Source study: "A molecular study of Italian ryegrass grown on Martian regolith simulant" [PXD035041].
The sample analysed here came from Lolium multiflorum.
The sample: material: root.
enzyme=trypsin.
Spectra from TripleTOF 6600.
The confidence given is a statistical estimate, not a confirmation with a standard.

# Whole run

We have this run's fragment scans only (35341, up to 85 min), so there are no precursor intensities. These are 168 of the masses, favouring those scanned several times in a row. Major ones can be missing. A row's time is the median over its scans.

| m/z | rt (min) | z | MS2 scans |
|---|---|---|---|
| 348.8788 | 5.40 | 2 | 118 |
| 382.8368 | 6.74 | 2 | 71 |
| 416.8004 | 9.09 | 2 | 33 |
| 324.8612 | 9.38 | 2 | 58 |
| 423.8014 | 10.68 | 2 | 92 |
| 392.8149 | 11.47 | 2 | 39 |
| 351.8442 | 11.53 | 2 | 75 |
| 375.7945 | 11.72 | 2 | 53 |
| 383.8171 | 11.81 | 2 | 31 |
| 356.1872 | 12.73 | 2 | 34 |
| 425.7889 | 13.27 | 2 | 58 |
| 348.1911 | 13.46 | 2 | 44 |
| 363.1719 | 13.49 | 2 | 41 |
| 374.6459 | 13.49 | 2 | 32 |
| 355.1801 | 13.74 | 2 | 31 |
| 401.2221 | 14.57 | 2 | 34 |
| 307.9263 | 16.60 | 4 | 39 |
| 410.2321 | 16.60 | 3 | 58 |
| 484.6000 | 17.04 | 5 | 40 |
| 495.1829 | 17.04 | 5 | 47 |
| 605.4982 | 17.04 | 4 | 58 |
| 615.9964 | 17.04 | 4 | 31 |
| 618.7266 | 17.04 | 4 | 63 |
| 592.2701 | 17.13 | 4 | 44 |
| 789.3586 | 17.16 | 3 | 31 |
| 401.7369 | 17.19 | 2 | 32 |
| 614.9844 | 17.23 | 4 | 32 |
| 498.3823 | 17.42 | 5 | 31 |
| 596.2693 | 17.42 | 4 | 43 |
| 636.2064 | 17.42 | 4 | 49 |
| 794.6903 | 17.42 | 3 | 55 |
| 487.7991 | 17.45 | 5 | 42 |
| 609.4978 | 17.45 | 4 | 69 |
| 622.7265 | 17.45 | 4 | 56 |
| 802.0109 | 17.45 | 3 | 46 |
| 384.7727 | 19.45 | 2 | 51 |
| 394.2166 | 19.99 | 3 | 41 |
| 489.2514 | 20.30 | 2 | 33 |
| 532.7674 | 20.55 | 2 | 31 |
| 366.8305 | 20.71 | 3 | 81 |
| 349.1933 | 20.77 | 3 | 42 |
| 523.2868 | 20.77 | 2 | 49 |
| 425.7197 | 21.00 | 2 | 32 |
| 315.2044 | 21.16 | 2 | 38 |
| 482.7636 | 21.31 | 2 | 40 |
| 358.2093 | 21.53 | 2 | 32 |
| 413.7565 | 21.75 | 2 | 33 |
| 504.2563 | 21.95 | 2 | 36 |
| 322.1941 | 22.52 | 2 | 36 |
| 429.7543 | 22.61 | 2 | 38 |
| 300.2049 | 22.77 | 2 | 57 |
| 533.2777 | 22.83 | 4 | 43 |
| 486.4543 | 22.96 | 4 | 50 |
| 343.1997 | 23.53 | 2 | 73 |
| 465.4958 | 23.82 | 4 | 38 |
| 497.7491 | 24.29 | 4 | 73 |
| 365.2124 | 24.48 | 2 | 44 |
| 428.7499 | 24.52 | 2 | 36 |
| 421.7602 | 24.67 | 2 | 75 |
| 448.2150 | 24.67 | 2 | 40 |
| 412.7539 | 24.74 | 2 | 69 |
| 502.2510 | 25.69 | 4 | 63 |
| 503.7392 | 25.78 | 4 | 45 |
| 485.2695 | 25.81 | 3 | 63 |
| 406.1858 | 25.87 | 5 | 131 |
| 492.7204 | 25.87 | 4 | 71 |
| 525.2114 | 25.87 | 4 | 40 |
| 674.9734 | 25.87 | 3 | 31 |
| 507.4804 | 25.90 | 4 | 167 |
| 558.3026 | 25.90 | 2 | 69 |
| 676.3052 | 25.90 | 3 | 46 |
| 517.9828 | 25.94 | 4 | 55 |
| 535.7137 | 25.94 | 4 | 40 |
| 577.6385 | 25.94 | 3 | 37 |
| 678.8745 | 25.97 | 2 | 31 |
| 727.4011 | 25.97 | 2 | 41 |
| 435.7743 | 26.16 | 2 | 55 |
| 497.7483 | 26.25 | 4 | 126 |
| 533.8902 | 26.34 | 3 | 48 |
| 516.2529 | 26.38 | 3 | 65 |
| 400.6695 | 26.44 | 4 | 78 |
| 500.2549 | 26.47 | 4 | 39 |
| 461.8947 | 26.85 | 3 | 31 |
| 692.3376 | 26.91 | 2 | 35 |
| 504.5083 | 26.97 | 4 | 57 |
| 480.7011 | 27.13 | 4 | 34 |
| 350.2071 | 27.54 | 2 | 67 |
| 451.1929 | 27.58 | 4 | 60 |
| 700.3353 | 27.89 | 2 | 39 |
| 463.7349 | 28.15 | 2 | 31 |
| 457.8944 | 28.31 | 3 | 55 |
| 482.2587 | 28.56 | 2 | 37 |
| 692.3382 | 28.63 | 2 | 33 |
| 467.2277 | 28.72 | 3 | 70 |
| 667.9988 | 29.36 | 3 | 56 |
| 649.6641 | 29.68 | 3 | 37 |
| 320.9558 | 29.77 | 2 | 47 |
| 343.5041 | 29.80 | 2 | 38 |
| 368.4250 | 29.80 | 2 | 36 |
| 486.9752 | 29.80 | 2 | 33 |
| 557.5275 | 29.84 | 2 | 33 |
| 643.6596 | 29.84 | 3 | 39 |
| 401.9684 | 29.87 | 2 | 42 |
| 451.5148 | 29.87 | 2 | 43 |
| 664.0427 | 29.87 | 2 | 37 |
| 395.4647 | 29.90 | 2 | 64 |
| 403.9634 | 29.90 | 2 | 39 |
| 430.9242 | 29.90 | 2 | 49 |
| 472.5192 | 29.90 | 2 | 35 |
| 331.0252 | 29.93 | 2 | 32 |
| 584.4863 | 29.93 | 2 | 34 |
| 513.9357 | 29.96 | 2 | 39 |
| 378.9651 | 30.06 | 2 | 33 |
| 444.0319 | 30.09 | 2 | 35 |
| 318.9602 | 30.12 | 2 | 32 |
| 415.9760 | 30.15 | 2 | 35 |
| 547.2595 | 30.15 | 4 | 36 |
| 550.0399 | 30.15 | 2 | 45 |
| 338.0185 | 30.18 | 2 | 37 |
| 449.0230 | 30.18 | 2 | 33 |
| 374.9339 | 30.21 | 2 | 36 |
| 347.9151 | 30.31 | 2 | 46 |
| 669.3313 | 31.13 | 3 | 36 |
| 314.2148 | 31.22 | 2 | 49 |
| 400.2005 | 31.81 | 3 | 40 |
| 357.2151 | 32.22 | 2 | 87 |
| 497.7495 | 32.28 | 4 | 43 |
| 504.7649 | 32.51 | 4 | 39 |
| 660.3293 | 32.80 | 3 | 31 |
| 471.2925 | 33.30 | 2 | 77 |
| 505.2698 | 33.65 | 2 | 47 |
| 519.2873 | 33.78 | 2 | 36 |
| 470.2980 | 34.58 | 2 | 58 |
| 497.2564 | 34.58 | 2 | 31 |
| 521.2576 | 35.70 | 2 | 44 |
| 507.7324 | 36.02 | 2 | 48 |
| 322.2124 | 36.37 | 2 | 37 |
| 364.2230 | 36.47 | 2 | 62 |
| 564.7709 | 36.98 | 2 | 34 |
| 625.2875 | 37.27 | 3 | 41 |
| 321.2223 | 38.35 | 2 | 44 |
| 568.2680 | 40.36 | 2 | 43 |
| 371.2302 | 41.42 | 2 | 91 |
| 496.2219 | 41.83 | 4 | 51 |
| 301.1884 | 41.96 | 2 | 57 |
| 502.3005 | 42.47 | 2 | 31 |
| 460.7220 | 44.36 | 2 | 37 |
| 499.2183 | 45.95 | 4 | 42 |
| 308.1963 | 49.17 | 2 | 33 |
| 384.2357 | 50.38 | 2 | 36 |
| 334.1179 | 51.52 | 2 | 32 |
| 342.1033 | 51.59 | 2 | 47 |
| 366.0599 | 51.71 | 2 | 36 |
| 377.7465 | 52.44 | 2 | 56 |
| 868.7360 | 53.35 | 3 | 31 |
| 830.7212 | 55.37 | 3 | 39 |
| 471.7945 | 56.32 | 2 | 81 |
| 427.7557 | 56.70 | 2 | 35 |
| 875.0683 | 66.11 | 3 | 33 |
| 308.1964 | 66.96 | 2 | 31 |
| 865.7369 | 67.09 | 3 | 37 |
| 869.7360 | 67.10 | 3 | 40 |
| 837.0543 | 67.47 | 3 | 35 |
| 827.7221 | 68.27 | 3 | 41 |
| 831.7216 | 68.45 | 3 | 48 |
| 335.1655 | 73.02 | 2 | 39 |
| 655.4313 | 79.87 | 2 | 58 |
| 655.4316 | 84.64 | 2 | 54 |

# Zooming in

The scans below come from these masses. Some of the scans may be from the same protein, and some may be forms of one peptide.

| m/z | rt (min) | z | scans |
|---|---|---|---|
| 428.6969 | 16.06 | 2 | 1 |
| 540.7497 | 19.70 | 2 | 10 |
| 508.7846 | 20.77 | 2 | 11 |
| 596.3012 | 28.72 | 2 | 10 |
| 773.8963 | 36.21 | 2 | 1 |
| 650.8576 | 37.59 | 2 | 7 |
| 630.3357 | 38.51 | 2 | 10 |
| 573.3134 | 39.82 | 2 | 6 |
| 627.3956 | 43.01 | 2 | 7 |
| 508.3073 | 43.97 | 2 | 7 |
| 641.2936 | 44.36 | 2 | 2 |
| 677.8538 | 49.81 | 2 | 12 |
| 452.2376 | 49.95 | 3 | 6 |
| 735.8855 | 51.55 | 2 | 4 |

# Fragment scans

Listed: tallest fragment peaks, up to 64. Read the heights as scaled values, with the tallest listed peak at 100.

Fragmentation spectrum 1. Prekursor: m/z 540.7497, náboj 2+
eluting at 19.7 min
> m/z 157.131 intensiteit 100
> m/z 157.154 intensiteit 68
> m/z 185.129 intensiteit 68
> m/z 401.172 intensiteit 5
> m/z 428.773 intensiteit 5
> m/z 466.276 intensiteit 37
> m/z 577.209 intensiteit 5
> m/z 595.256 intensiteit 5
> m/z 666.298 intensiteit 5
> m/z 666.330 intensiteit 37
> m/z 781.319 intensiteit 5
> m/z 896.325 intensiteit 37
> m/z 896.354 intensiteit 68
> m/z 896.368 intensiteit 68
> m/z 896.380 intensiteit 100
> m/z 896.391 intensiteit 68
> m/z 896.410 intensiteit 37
Ion assignments: 595.256 y5, 666.298 y6 +A, 781.319 y7 +D, 896.368 y8 +D, 185.129 b2 +AI, 157.131 a2
Hits:
* AIDDAEGM(diox)VK [speculative]

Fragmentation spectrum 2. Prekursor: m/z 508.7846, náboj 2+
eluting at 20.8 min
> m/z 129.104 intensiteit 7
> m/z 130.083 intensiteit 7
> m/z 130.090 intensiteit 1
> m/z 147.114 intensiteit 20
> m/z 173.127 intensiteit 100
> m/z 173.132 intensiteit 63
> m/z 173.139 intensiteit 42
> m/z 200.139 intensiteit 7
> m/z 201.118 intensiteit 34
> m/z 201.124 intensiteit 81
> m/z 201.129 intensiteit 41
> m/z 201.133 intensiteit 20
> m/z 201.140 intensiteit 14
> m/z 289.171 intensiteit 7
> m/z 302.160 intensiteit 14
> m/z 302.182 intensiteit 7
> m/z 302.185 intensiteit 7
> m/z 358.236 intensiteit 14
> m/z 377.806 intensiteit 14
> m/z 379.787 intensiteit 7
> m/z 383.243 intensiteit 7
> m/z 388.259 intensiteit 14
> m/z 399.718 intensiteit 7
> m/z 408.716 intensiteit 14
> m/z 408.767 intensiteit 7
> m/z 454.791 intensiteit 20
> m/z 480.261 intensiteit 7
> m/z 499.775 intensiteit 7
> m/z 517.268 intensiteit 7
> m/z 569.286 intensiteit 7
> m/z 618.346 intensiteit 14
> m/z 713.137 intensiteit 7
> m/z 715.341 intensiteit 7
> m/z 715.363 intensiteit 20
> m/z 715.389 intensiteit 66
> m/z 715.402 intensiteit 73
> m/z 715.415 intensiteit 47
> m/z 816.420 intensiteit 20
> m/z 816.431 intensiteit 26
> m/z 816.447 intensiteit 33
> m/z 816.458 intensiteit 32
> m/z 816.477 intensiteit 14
Ion assignments: 147.114 y1 +K, 388.259 y4 +VAA, 618.346 y6 +TE, 715.402 y7 +P, 816.447 y8 +T, 201.124 b2 +SL, 129.104 y1-H2O, 130.083 y1-NH3, 200.139 y2-H2O, 399.718 y8-H2O(2+), 173.127 a2, 499.775 prec-H2O(2+)
Hits:
* SLTPTEVAAK [good]

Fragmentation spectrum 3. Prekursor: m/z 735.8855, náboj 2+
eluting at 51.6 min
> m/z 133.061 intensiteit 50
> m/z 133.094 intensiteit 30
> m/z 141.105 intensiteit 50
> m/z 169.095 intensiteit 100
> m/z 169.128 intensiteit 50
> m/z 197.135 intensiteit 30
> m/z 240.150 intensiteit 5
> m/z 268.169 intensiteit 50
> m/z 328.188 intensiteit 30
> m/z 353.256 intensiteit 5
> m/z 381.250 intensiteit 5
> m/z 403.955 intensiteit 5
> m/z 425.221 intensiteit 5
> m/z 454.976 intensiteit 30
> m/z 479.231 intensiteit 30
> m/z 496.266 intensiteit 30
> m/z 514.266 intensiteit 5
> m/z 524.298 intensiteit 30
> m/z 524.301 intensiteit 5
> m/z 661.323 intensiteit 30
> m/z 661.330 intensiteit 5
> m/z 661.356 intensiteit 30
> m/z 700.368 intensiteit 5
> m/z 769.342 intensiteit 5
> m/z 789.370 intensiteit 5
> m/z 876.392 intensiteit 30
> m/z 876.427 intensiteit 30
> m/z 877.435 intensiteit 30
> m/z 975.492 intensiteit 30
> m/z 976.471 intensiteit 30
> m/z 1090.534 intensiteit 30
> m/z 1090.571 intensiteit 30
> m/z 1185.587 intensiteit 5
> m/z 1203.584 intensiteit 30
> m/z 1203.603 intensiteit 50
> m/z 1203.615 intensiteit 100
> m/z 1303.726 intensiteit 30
Ion assignments: 514.266 y4, 661.330 y5 +F, 876.427 y7 +SQ, 975.492 y8 +V, 1090.534 y9 +D, 1203.603 y10 +I, 700.368 y12(2+) +PV, 169.095 b2 +AP, 268.169 b3 +V, 381.250 b4 +I, 496.266 b5 +D, 479.231 y8-H2O(2+), 1185.587 y10-H2O, 141.105 a2, 353.256 a4, 328.188 internal VID, 524.301 internal PVIDV, 877.435 y7 M+1
Hits:
* APVIDVSQFGYFK [tentative]
* APVLDVSQFGYFK [tentative]
Leucine and isoleucine cannot be told apart here.

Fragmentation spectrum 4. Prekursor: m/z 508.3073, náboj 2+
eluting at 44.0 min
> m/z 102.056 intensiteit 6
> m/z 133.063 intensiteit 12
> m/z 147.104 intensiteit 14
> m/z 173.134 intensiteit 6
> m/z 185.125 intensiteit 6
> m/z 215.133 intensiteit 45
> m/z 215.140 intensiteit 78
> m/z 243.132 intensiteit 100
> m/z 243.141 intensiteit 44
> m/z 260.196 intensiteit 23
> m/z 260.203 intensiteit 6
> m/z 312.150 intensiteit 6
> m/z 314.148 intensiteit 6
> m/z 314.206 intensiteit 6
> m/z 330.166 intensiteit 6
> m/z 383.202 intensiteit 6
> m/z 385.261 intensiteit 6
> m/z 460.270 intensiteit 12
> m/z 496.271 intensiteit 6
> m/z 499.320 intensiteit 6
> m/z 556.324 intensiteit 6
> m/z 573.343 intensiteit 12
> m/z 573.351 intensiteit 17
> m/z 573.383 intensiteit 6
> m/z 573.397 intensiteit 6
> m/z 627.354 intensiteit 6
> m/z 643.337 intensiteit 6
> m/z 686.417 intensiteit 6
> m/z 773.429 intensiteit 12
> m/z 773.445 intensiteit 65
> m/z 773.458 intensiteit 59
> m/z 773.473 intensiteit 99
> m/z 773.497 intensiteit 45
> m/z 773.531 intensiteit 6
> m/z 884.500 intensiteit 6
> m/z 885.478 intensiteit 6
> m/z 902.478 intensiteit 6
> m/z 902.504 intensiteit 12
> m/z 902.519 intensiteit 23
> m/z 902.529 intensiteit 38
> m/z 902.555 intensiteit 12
Ion assignments: 260.196 y2 +LK, 460.270 y4 +AE, 573.351 y5 +L, 686.417 y6 +L, 773.473 y7 +S, 902.519 y8 +E, 243.132 b2 +LE, 330.166 b3 +S, 556.324 b5 +LL, 627.354 b6 +A, 884.500 y8-H2O, 885.478 y8-NH3, 312.150 b3-H2O, 215.140 a2, 185.125 internal LA, 314.206 internal SLL, 102.056 immonium E
Hits:
* LESLLAELK [firm]

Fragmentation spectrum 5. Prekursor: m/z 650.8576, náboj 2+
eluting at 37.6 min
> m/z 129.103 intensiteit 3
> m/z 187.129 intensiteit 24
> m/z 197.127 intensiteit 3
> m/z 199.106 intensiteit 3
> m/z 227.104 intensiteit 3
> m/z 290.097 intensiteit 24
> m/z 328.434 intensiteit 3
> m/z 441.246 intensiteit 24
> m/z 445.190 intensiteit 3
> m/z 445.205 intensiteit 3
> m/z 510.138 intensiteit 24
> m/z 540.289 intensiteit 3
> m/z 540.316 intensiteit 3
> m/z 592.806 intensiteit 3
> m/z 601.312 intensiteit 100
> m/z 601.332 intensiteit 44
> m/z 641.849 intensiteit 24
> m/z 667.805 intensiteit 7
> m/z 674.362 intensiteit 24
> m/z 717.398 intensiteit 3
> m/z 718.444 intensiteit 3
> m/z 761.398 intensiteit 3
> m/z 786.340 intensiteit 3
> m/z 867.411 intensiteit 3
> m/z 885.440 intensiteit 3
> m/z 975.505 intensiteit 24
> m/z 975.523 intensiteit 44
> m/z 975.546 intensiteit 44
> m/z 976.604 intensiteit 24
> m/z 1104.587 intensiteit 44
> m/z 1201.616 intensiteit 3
Ion assignments: 674.362 y6, 761.398 y7 +S, 975.546 y9 +TL, 1104.587 y10 +E, 1201.616 y11 +P, 601.312 y11(2+), 197.127 b2 +VP, 540.316 b5 +ETL, 885.440 b8 +SEE, 129.103 y1-H2O, 592.806 y11-NH3(2+), 867.411 b8-H2O, 641.849 prec-H2O(2+), 199.106 internal PE-CO, 227.104 internal PE, 445.190 internal SEEV
Hits:
* VPETLSEEVLGK [firm]

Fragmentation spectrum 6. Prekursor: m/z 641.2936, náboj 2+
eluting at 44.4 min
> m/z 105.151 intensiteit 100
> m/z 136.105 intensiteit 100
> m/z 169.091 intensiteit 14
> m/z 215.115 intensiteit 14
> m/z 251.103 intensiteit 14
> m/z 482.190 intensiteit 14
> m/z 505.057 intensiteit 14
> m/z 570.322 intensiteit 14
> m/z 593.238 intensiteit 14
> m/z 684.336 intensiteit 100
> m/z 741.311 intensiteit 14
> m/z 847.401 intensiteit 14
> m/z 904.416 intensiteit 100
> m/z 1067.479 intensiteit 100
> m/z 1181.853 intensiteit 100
Ion assignments: 684.336 y5, 847.401 y6 +Y, 904.416 y7 +G, 1067.479 y8 +Y
Hits:
* VDYGYNFFEK [good]

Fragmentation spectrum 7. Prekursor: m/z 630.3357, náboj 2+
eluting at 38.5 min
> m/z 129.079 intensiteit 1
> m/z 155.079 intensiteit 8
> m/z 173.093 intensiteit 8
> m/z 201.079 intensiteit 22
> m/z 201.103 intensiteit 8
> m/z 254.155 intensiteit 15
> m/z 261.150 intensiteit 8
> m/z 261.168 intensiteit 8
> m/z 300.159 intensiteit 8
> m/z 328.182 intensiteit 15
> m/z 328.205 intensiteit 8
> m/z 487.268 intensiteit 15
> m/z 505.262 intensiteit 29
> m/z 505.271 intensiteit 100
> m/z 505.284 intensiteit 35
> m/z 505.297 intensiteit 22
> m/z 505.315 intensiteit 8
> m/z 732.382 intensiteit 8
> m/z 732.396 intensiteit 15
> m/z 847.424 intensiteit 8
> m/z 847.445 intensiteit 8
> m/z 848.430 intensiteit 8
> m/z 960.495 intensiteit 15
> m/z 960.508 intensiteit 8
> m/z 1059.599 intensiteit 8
Ion assignments: 261.150 y2 +NK, 505.271 y4 +PF, 732.396 y7 +GGI, 847.424 y8 +D, 960.508 y9 +L, 300.159 b3 +EAV, 487.268 y4-H2O, 173.093 a2, 328.182 internal VLD, 848.430 y8 M+1
Hits:
* EAVLDGGIPFNK [firm]

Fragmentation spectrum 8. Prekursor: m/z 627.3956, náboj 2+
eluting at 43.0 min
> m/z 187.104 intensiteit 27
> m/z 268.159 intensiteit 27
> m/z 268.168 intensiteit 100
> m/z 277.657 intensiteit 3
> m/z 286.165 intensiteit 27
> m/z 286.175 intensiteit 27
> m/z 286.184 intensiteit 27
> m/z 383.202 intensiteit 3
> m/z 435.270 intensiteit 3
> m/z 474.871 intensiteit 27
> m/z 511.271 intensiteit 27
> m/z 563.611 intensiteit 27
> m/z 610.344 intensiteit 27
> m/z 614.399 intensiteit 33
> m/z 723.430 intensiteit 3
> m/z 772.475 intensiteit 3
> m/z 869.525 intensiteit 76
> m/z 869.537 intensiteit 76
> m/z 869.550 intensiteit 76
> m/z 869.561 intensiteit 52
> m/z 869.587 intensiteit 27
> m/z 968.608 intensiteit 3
Ion assignments: 614.399 y6, 772.475 y8 +SA, 869.550 y9 +P, 435.270 y9(2+), 968.608 y10 +V, 187.104 b2 +VS, 286.175 b3 +V, 268.168 b3-H2O
Hits:
* VSVVPSAAALVIK [good]

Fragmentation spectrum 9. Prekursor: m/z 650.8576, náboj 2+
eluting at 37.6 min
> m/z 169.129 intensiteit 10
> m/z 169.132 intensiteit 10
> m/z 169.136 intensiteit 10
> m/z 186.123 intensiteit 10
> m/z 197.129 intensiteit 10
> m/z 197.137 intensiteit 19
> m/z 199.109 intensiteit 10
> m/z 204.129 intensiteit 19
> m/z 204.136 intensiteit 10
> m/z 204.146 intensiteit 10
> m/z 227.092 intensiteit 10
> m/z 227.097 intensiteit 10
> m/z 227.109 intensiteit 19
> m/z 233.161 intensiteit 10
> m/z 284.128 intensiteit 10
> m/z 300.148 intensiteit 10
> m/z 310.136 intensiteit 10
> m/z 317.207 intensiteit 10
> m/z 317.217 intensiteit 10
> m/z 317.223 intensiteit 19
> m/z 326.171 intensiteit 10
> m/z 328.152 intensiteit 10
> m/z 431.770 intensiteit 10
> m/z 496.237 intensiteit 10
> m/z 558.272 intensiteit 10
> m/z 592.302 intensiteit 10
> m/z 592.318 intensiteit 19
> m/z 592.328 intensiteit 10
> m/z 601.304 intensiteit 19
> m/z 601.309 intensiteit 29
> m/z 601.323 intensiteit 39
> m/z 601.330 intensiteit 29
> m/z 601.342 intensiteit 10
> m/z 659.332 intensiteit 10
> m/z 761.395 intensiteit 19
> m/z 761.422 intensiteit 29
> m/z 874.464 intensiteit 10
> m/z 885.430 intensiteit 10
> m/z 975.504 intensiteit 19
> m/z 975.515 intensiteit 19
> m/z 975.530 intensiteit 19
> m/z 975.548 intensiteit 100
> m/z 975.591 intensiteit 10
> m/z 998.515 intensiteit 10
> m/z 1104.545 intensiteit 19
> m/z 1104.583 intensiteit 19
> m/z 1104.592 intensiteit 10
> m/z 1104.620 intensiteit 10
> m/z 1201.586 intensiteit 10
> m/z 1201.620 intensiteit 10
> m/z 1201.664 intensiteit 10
Same precursor as scan 5 and at about the same time. Recurring here: scan 5's b2, b8, y7, y9, y10, y11 and y11(2+).
Ion assignments: 204.136 y2 +GK, 317.217 y3 +L, 761.395 y7, 874.464 y8 +L, 975.530 y9 +T, 1104.583 y10 +E, 1201.620 y11 +P, 601.323 y11(2+), 197.129 b2 +VP, 326.171 b3 +E, 885.430 b8, 186.123 y2-H2O, 592.318 y11-H2O(2+), 169.132 a2, 310.136 internal PET-H2O, 328.152 internal PET
Hits:
* VPETLSEEVLGK [firm]

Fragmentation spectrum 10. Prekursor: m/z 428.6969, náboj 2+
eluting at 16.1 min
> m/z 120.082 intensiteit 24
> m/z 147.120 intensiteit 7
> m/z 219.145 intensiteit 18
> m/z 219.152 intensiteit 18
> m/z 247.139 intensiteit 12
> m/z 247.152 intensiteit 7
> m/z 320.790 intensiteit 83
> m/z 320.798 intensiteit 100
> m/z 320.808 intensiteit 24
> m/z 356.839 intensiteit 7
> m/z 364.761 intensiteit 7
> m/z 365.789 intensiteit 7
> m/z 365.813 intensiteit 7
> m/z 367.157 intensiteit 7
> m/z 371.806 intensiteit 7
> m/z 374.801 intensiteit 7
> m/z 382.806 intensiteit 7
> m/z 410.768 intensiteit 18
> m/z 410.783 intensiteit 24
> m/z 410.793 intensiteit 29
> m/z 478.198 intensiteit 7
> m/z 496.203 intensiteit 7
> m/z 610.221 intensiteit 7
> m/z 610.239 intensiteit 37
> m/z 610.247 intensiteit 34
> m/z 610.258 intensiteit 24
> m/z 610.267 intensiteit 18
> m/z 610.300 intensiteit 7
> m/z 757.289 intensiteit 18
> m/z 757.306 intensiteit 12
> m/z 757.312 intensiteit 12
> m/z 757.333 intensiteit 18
Ion assignments: 367.157 y3 +GM(diox)K, 496.203 y4 +E, 610.247 y5 +N, 757.312 y6 +F, 247.139 b2 +VF, 478.198 y4-H2O, 219.152 a2, 120.082 immonium F
Hits:
* VFNEGM(diox)K [good]

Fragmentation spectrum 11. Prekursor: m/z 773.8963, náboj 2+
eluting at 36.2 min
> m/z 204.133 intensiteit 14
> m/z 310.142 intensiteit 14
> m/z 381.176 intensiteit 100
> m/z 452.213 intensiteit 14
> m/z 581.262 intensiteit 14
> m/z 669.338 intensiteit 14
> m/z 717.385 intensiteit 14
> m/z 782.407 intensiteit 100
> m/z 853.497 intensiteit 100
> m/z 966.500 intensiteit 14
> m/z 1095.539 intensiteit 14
Ion assignments: 204.133 y2 +GK, 669.338 y6, 782.407 y7 +L, 966.500 y9 +LA, 1095.539 y10 +E, 310.142 b3 +(pyro)-QPT, 381.176 b4 +A, 452.213 b5 +A, 581.262 b6 +E
Hits:
* (pyro)-QPTAAELALAEHQGK [firm]

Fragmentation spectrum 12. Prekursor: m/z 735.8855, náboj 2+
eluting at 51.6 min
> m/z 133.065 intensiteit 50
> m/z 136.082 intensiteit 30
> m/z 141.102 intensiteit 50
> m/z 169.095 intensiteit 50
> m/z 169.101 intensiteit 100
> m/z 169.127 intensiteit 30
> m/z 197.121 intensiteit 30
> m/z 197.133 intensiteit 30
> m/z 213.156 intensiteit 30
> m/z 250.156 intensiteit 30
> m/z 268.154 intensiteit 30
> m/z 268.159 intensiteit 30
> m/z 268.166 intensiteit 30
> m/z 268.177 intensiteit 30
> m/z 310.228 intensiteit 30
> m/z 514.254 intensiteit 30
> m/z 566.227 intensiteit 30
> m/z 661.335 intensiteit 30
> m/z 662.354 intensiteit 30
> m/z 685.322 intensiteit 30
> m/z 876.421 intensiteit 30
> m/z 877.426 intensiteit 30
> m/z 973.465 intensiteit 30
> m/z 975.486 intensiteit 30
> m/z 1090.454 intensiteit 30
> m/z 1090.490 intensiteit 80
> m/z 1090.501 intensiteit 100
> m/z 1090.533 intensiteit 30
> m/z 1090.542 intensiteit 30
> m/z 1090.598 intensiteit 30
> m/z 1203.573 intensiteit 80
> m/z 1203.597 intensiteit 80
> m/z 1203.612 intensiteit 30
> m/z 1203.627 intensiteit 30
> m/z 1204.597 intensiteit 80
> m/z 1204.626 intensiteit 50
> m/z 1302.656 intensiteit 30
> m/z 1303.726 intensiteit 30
Ion assignments: 514.254 y4, 661.335 y5 +F, 876.421 y7 +SQ, 975.486 y8 +V, 1090.533 y9 +D, 1203.597 y10 +I, 1302.656 y11 +V, 169.095 b2 +AP, 268.166 b3 +V, 250.156 b3-H2O, 141.102 a2, 877.426 y7 M+1, 1204.597 y10 M+1
Hits:
* APVIDVSQFGYFK [tentative]
* APVLDVSQFGYFK [tentative]
Leucine and isoleucine cannot be told apart here.

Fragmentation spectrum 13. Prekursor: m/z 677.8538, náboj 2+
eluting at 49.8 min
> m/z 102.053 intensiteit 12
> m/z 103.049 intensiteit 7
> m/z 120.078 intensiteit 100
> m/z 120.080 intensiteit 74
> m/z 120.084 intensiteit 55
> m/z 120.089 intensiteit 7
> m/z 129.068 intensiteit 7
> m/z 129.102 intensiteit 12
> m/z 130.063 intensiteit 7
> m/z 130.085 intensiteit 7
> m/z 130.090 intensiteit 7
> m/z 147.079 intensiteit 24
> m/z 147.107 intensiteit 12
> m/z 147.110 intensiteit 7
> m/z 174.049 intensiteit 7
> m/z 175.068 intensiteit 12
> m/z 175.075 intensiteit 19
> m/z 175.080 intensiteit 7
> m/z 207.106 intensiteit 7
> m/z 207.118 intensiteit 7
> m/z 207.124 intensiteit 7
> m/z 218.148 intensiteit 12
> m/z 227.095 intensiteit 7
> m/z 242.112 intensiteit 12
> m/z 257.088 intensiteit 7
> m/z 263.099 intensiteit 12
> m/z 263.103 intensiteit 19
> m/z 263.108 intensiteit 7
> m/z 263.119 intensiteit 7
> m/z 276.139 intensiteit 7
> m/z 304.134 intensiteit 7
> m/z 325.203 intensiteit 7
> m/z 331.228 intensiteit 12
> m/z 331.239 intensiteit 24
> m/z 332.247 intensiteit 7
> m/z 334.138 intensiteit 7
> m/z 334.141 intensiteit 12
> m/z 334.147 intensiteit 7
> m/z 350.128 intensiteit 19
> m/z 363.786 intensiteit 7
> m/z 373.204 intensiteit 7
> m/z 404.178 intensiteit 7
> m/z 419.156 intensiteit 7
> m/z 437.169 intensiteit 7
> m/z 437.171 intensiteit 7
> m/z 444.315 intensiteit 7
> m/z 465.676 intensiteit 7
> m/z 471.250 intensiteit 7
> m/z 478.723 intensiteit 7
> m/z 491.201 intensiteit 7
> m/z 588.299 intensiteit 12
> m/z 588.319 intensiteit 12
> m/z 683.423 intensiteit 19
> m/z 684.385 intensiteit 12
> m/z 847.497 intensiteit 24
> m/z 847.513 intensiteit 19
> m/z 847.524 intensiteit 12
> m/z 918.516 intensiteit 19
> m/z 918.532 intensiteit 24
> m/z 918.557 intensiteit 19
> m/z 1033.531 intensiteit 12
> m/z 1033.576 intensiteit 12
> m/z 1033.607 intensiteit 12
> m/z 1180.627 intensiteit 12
Ion assignments: 147.110 y1 +K, 218.148 y2 +A, 331.239 y3 +L, 444.315 y4 +I, 847.497 y7 +FQQ, 918.532 y8 +A, 1033.576 y9 +D, 1180.627 y10 +F, 175.068 b2 +SS, 437.169 b4 +FD, 129.102 y1-H2O, 130.085 y1-NH3, 683.423 y6-NH3, 304.134 b3-H2O, 419.156 b4-H2O, 147.079 a2, 334.138 internal FDA, 350.128 internal SFD, 120.080 immonium F, 332.247 y3 M+1
Hits:
* SSFDAFQQILAK [firm]

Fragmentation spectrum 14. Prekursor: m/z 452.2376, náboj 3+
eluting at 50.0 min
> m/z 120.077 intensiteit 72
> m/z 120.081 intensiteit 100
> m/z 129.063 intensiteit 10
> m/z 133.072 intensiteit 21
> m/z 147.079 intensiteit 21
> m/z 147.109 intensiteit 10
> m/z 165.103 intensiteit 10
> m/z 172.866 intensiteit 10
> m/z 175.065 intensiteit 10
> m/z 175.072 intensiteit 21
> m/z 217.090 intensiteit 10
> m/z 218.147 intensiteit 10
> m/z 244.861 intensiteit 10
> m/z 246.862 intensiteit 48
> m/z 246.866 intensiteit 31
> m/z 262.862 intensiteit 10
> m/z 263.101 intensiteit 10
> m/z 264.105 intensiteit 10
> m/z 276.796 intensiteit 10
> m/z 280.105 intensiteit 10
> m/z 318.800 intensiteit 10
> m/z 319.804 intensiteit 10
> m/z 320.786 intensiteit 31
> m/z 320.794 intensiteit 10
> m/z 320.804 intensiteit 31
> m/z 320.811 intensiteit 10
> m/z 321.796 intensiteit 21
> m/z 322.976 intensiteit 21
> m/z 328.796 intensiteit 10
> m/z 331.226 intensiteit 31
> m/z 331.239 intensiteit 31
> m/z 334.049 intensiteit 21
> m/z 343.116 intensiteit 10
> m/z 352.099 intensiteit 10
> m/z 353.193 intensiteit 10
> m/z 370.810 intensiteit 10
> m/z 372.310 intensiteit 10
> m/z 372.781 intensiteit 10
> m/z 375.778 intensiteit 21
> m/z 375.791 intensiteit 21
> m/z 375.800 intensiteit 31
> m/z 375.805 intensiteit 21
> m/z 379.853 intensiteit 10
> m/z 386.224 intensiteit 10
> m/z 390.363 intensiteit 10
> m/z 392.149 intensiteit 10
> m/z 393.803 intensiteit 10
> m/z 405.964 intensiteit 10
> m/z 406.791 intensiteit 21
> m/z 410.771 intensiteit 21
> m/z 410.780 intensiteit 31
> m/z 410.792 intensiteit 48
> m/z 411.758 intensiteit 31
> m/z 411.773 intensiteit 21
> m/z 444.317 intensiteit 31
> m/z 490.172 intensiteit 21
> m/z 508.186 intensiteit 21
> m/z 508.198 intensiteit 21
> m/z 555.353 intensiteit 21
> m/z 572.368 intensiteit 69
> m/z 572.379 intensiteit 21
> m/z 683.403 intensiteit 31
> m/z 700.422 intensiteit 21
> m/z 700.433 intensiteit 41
Same neutral mass as scan 13, at another charge and at about the same time. Shared peaks include that scan's b2, y1, y2, y3 and y4.
Ion assignments: 147.109 y1 +K, 218.147 y2 +A, 331.239 y3 +L, 444.317 y4 +I, 572.379 y5 +Q, 700.433 y6 +Q, 175.072 b2 +SS, 508.198 b5 +FDA, 555.353 y5-NH3, 683.403 y6-NH3, 147.079 a2, 120.081 immonium F
Hits:
* SSFDAFQQILAK [firm]

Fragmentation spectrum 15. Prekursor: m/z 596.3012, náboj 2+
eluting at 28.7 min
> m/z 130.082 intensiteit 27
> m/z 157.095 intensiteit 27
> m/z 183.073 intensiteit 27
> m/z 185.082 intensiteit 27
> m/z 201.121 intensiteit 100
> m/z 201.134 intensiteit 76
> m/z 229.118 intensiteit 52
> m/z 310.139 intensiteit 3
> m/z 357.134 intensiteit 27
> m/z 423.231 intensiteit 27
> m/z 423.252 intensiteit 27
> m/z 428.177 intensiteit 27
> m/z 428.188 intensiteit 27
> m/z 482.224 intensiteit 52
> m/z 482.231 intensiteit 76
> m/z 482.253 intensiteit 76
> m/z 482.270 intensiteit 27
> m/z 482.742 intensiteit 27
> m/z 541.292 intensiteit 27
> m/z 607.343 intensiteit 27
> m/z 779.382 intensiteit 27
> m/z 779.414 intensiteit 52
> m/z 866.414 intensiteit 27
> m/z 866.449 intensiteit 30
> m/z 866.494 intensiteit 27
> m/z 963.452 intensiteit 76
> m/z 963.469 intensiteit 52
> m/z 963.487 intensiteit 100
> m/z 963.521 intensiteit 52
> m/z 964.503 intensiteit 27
Ion assignments: 310.139 y2 +M(diox)K, 423.231 y3 +L, 607.343 y5 +AI, 779.382 y7 +GD, 866.414 y8 +S, 963.487 y9 +P, 482.253 y9(2+), 229.118 b2 +EV, 130.082 y1-NH3, 201.121 a2, 357.134 internal PSGD, 428.177 internal PSGDA, 964.503 y9 M+1
Hits:
* EVPSGDAILM(diox)K [good]

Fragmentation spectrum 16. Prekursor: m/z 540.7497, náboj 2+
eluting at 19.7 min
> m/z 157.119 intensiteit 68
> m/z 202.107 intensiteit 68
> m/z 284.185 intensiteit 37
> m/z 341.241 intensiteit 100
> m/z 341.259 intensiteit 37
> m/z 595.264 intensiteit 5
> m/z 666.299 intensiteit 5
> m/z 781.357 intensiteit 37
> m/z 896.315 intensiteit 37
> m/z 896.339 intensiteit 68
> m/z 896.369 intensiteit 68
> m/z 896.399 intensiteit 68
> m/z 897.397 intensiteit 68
Ion assignments: 595.264 y5, 666.299 y6 +A, 781.357 y7 +D, 896.369 y8 +D
Hits:
* AIDDAEGM(diox)VK [speculative]

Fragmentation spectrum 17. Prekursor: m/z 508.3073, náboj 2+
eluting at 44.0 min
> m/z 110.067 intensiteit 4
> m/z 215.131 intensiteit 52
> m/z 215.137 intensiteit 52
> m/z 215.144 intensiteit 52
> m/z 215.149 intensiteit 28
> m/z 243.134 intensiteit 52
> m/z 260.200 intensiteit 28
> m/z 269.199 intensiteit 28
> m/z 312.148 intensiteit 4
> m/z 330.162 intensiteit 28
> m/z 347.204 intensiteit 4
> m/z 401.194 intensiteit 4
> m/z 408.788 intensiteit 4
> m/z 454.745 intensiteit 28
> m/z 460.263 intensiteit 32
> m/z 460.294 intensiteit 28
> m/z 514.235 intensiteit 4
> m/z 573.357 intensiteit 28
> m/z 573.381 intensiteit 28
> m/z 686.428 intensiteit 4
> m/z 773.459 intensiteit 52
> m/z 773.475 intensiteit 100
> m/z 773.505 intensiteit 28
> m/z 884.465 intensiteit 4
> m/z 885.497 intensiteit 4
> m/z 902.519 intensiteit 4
Same precursor as scan 4 and at about the same time. Shared peaks include that scan's b2, b3, y2, y4, y5, y6, y7 and y8.
Ion assignments: 260.200 y2 +LK, 460.263 y4 +AE, 573.357 y5 +L, 686.428 y6 +L, 773.475 y7 +S, 902.519 y8 +E, 243.134 b2 +LE, 330.162 b3 +S, 885.497 y8-NH3, 312.148 b3-H2O, 215.137 a2
Hits:
* LESLLAELK [firm]

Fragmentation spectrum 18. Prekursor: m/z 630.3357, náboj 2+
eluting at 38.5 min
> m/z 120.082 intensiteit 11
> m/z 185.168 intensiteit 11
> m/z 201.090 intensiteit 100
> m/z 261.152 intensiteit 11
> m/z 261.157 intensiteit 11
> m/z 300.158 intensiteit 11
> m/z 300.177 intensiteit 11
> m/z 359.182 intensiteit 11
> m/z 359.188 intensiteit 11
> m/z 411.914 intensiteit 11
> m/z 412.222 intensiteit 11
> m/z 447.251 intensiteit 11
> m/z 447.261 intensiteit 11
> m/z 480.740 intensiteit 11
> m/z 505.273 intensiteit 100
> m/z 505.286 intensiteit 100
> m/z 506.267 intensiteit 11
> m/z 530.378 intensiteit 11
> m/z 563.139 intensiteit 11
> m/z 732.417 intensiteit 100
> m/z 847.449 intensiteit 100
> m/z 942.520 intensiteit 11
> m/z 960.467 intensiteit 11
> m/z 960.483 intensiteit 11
Same precursor as scan 7 and at about the same time. Recurring here: scan 7's b3, y2 and y4.
Ion assignments: 261.157 y2 +NK, 505.273 y4 +PF, 732.417 y7 +GGI, 847.449 y8 +D, 960.483 y9 +L, 201.090 b2 +EA, 300.158 b3 +V, 942.520 y9-H2O, 120.082 immonium F
Hits:
* EAVLDGGIPFNK [firm]

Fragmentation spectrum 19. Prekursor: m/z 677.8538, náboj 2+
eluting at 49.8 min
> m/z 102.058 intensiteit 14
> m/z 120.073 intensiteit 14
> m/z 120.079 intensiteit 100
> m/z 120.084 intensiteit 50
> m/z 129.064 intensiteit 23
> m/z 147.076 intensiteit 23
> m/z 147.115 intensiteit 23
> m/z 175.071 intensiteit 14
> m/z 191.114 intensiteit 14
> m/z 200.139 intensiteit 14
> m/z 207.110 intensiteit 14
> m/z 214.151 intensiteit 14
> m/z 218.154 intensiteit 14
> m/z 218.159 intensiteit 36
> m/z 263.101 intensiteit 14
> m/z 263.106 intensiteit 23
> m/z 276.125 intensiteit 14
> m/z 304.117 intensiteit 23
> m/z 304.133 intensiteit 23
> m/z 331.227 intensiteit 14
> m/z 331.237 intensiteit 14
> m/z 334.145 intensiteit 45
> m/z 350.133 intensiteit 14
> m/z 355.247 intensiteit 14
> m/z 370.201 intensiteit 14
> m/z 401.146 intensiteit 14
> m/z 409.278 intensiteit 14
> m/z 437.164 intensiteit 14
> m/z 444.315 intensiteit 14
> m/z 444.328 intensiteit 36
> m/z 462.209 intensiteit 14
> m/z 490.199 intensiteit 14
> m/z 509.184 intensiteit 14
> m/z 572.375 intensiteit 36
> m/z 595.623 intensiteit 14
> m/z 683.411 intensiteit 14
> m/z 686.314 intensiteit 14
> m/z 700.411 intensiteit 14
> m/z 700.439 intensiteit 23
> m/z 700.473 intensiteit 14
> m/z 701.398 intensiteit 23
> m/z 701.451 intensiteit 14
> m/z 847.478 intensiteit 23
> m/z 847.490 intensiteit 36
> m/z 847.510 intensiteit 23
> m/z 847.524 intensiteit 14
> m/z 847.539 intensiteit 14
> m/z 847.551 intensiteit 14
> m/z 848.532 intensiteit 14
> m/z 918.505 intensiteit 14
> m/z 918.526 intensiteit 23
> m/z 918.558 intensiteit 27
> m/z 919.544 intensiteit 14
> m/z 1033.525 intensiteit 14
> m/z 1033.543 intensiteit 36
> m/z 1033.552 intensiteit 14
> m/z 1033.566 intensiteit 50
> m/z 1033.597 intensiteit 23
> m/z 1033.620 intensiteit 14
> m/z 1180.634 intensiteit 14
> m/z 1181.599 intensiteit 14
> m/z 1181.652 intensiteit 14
The same precursor as scan 13 and at about the same time. The peaks in common include scan 13's y1, y2, y3, y4, y7, y8, y9 and y10.
Ion assignments: 147.115 y1 +K, 218.154 y2 +A, 331.237 y3 +L, 444.315 y4 +I, 572.375 y5 +Q, 700.439 y6 +Q, 847.510 y7 +F, 918.526 y8 +A, 1033.566 y9 +D, 1180.634 y10 +F, 175.071 b2 +SS, 437.164 b4 +FD, 200.139 y2-H2O, 683.411 y6-NH3, 304.133 b3-H2O, 490.199 b5-H2O, 147.076 a2, 334.145 internal FDA, 350.133 internal SFD, 120.079 immonium F, 701.451 y6 M+1, 919.544 y8 M+1, 1181.652 y10 M+1
Hits:
* SSFDAFQQILAK [firm]

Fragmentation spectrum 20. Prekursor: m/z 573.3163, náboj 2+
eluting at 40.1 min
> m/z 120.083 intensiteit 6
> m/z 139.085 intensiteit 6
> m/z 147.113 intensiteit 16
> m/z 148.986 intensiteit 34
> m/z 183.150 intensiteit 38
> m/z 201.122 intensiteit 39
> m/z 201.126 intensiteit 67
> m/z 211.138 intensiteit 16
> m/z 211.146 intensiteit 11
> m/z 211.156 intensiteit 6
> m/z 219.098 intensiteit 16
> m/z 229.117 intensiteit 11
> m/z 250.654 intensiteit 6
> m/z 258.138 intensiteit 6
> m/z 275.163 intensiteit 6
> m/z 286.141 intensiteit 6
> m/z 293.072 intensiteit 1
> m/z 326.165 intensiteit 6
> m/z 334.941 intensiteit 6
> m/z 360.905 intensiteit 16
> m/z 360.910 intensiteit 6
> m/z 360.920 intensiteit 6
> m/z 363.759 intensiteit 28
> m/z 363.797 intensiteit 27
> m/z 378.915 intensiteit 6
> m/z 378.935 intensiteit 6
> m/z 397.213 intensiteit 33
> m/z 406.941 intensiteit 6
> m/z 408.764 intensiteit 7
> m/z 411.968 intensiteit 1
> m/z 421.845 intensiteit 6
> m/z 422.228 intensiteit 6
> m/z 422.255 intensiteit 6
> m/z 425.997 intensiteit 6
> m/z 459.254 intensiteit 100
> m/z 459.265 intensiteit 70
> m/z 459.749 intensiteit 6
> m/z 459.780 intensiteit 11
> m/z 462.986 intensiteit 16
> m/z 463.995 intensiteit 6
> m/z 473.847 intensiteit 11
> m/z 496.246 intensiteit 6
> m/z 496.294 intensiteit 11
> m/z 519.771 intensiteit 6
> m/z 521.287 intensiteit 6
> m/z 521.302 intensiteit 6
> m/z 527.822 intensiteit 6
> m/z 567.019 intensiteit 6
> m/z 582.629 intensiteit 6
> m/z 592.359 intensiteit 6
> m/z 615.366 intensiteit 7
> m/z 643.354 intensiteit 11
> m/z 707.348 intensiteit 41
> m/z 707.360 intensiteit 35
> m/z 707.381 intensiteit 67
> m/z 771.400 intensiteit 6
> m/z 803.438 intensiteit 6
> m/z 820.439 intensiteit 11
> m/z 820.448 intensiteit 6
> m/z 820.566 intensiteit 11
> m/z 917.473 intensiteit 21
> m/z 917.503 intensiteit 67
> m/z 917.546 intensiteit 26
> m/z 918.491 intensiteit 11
Ion assignments: 147.113 y1 +K, 275.163 y2 +Q, 422.228 y3 +F, 521.302 y4 +V, 592.359 y5 +A, 707.381 y6 +D, 820.448 y7 +I, 917.503 y8 +P, 459.254 y8(2+), 229.117 b2 +EV, 326.165 b3 +P, 258.138 y2-NH3, 803.438 y7-NH3, 201.122 a2, 286.141 internal DAV, 120.083 immonium F, 459.749 y8(2+) M+1
Hits:
* EVPIDAVFQK [firm]

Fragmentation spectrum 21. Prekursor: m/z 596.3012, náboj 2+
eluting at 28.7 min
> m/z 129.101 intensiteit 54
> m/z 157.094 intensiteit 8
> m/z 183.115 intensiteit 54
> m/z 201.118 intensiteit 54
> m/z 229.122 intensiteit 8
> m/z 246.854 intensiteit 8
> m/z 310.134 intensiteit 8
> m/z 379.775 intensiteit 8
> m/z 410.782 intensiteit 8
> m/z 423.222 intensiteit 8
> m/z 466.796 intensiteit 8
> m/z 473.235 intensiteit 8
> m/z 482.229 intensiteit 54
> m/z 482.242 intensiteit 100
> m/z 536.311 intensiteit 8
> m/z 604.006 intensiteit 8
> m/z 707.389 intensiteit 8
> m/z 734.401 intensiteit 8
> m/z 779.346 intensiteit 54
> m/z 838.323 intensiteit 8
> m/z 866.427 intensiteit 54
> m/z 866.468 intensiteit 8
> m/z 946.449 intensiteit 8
The same precursor as scan 15 and at about the same time. The peaks in common include scan 15's b2, y2, y3, y8 and y9(2+).
Ion assignments: 310.134 y2 +M(diox)K, 423.222 y3 +L, 536.311 y4 +I, 866.427 y8, 482.242 y9(2+) +P, 229.122 b2 +EV, 129.101 y1-H2O, 946.449 y9-NH3, 473.235 y9-H2O(2+), 201.118 a2
Hits:
* EVPSGDAILM(diox)K [good]

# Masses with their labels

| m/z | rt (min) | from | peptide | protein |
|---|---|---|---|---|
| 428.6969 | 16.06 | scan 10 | VFNEGM(diox)K | Caffeic acid 3-O-methyltransferase (A0AAD8QV45) |
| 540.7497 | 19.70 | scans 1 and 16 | AIDDAEGM(diox)VK (only a guess) | Dihydrolipoyl dehydrogenase (A0AAD8TVU8), if the peptide is right |
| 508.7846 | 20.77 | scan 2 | SLTPTEVAAK | Caffeic acid 3-O-methyltransferase (A0AAD8QV45) |
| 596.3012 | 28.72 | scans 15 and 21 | EVPSGDAILM(diox)K | Caffeic acid 3-O-methyltransferase (A0AAD8QV45) |
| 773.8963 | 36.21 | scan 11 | (pyro)-QPTAAELALAEHQGK | NAD(P)H dehydrogenase (quinone) (A0AAD8TGY0) |
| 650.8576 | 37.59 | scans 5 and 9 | VPETLSEEVLGK | NAD(P)H dehydrogenase (quinone) (A0AAD8TGY0) |
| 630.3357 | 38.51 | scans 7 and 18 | EAVLDGGIPFNK | Caffeic acid 3-O-methyltransferase (A0AAD8QV45) |
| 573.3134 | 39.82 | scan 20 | EVPIDAVFQK | Ribosomal protein L3 (A0AAD8WAK2) |
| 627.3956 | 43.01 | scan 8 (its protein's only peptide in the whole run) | VSVVPSAAALVIK | 60S ribosomal protein L12 (A0AAD8QGB1) (rests on one peptide) |
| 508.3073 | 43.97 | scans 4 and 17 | LESLLAELK | 60S acidic ribosomal protein P2 (A0AAD8X5U2) |
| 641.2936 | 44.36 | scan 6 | VDYGYNFFEK | Ribosomal protein L3 (A0AAD8WAK2) |
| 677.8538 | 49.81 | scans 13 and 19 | SSFDAFQQILAK | ADP/ATP translocase (A0AAD8RIC8) |
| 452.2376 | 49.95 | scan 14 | SSFDAFQQILAK | ADP/ATP translocase (A0AAD8RIC8) |
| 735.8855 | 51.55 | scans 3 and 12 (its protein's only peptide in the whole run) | APVIDVSQFGYFK (I or L uncertain) | Large ribosomal subunit protein uL15/eL18 domain-containing protein (A0AAD8WAW5) (rests on one peptide) |

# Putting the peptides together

- Scans 2, 7, 10, 15, 18 and 21: 4 peptides of Caffeic acid 3-O-methyltransferase (QYE76_032638, A0AAD8QV45). These scans cover residues 52-61, 142-153, 172-178 and 252-262 of its 360 residues.
- Scans 5, 9 and 11: 2 peptides of NAD(P)H dehydrogenase (quinone) (QYE76_043129, A0AAD8TGY0). These scans cover residues 40-51 and 178-192 of its 203 residues.
- Scans 6 and 20: 2 peptides of Ribosomal protein L3 (QYE76_064802, A0AAD8WAK2). These scans cover residues 195-214 of its 389 residues.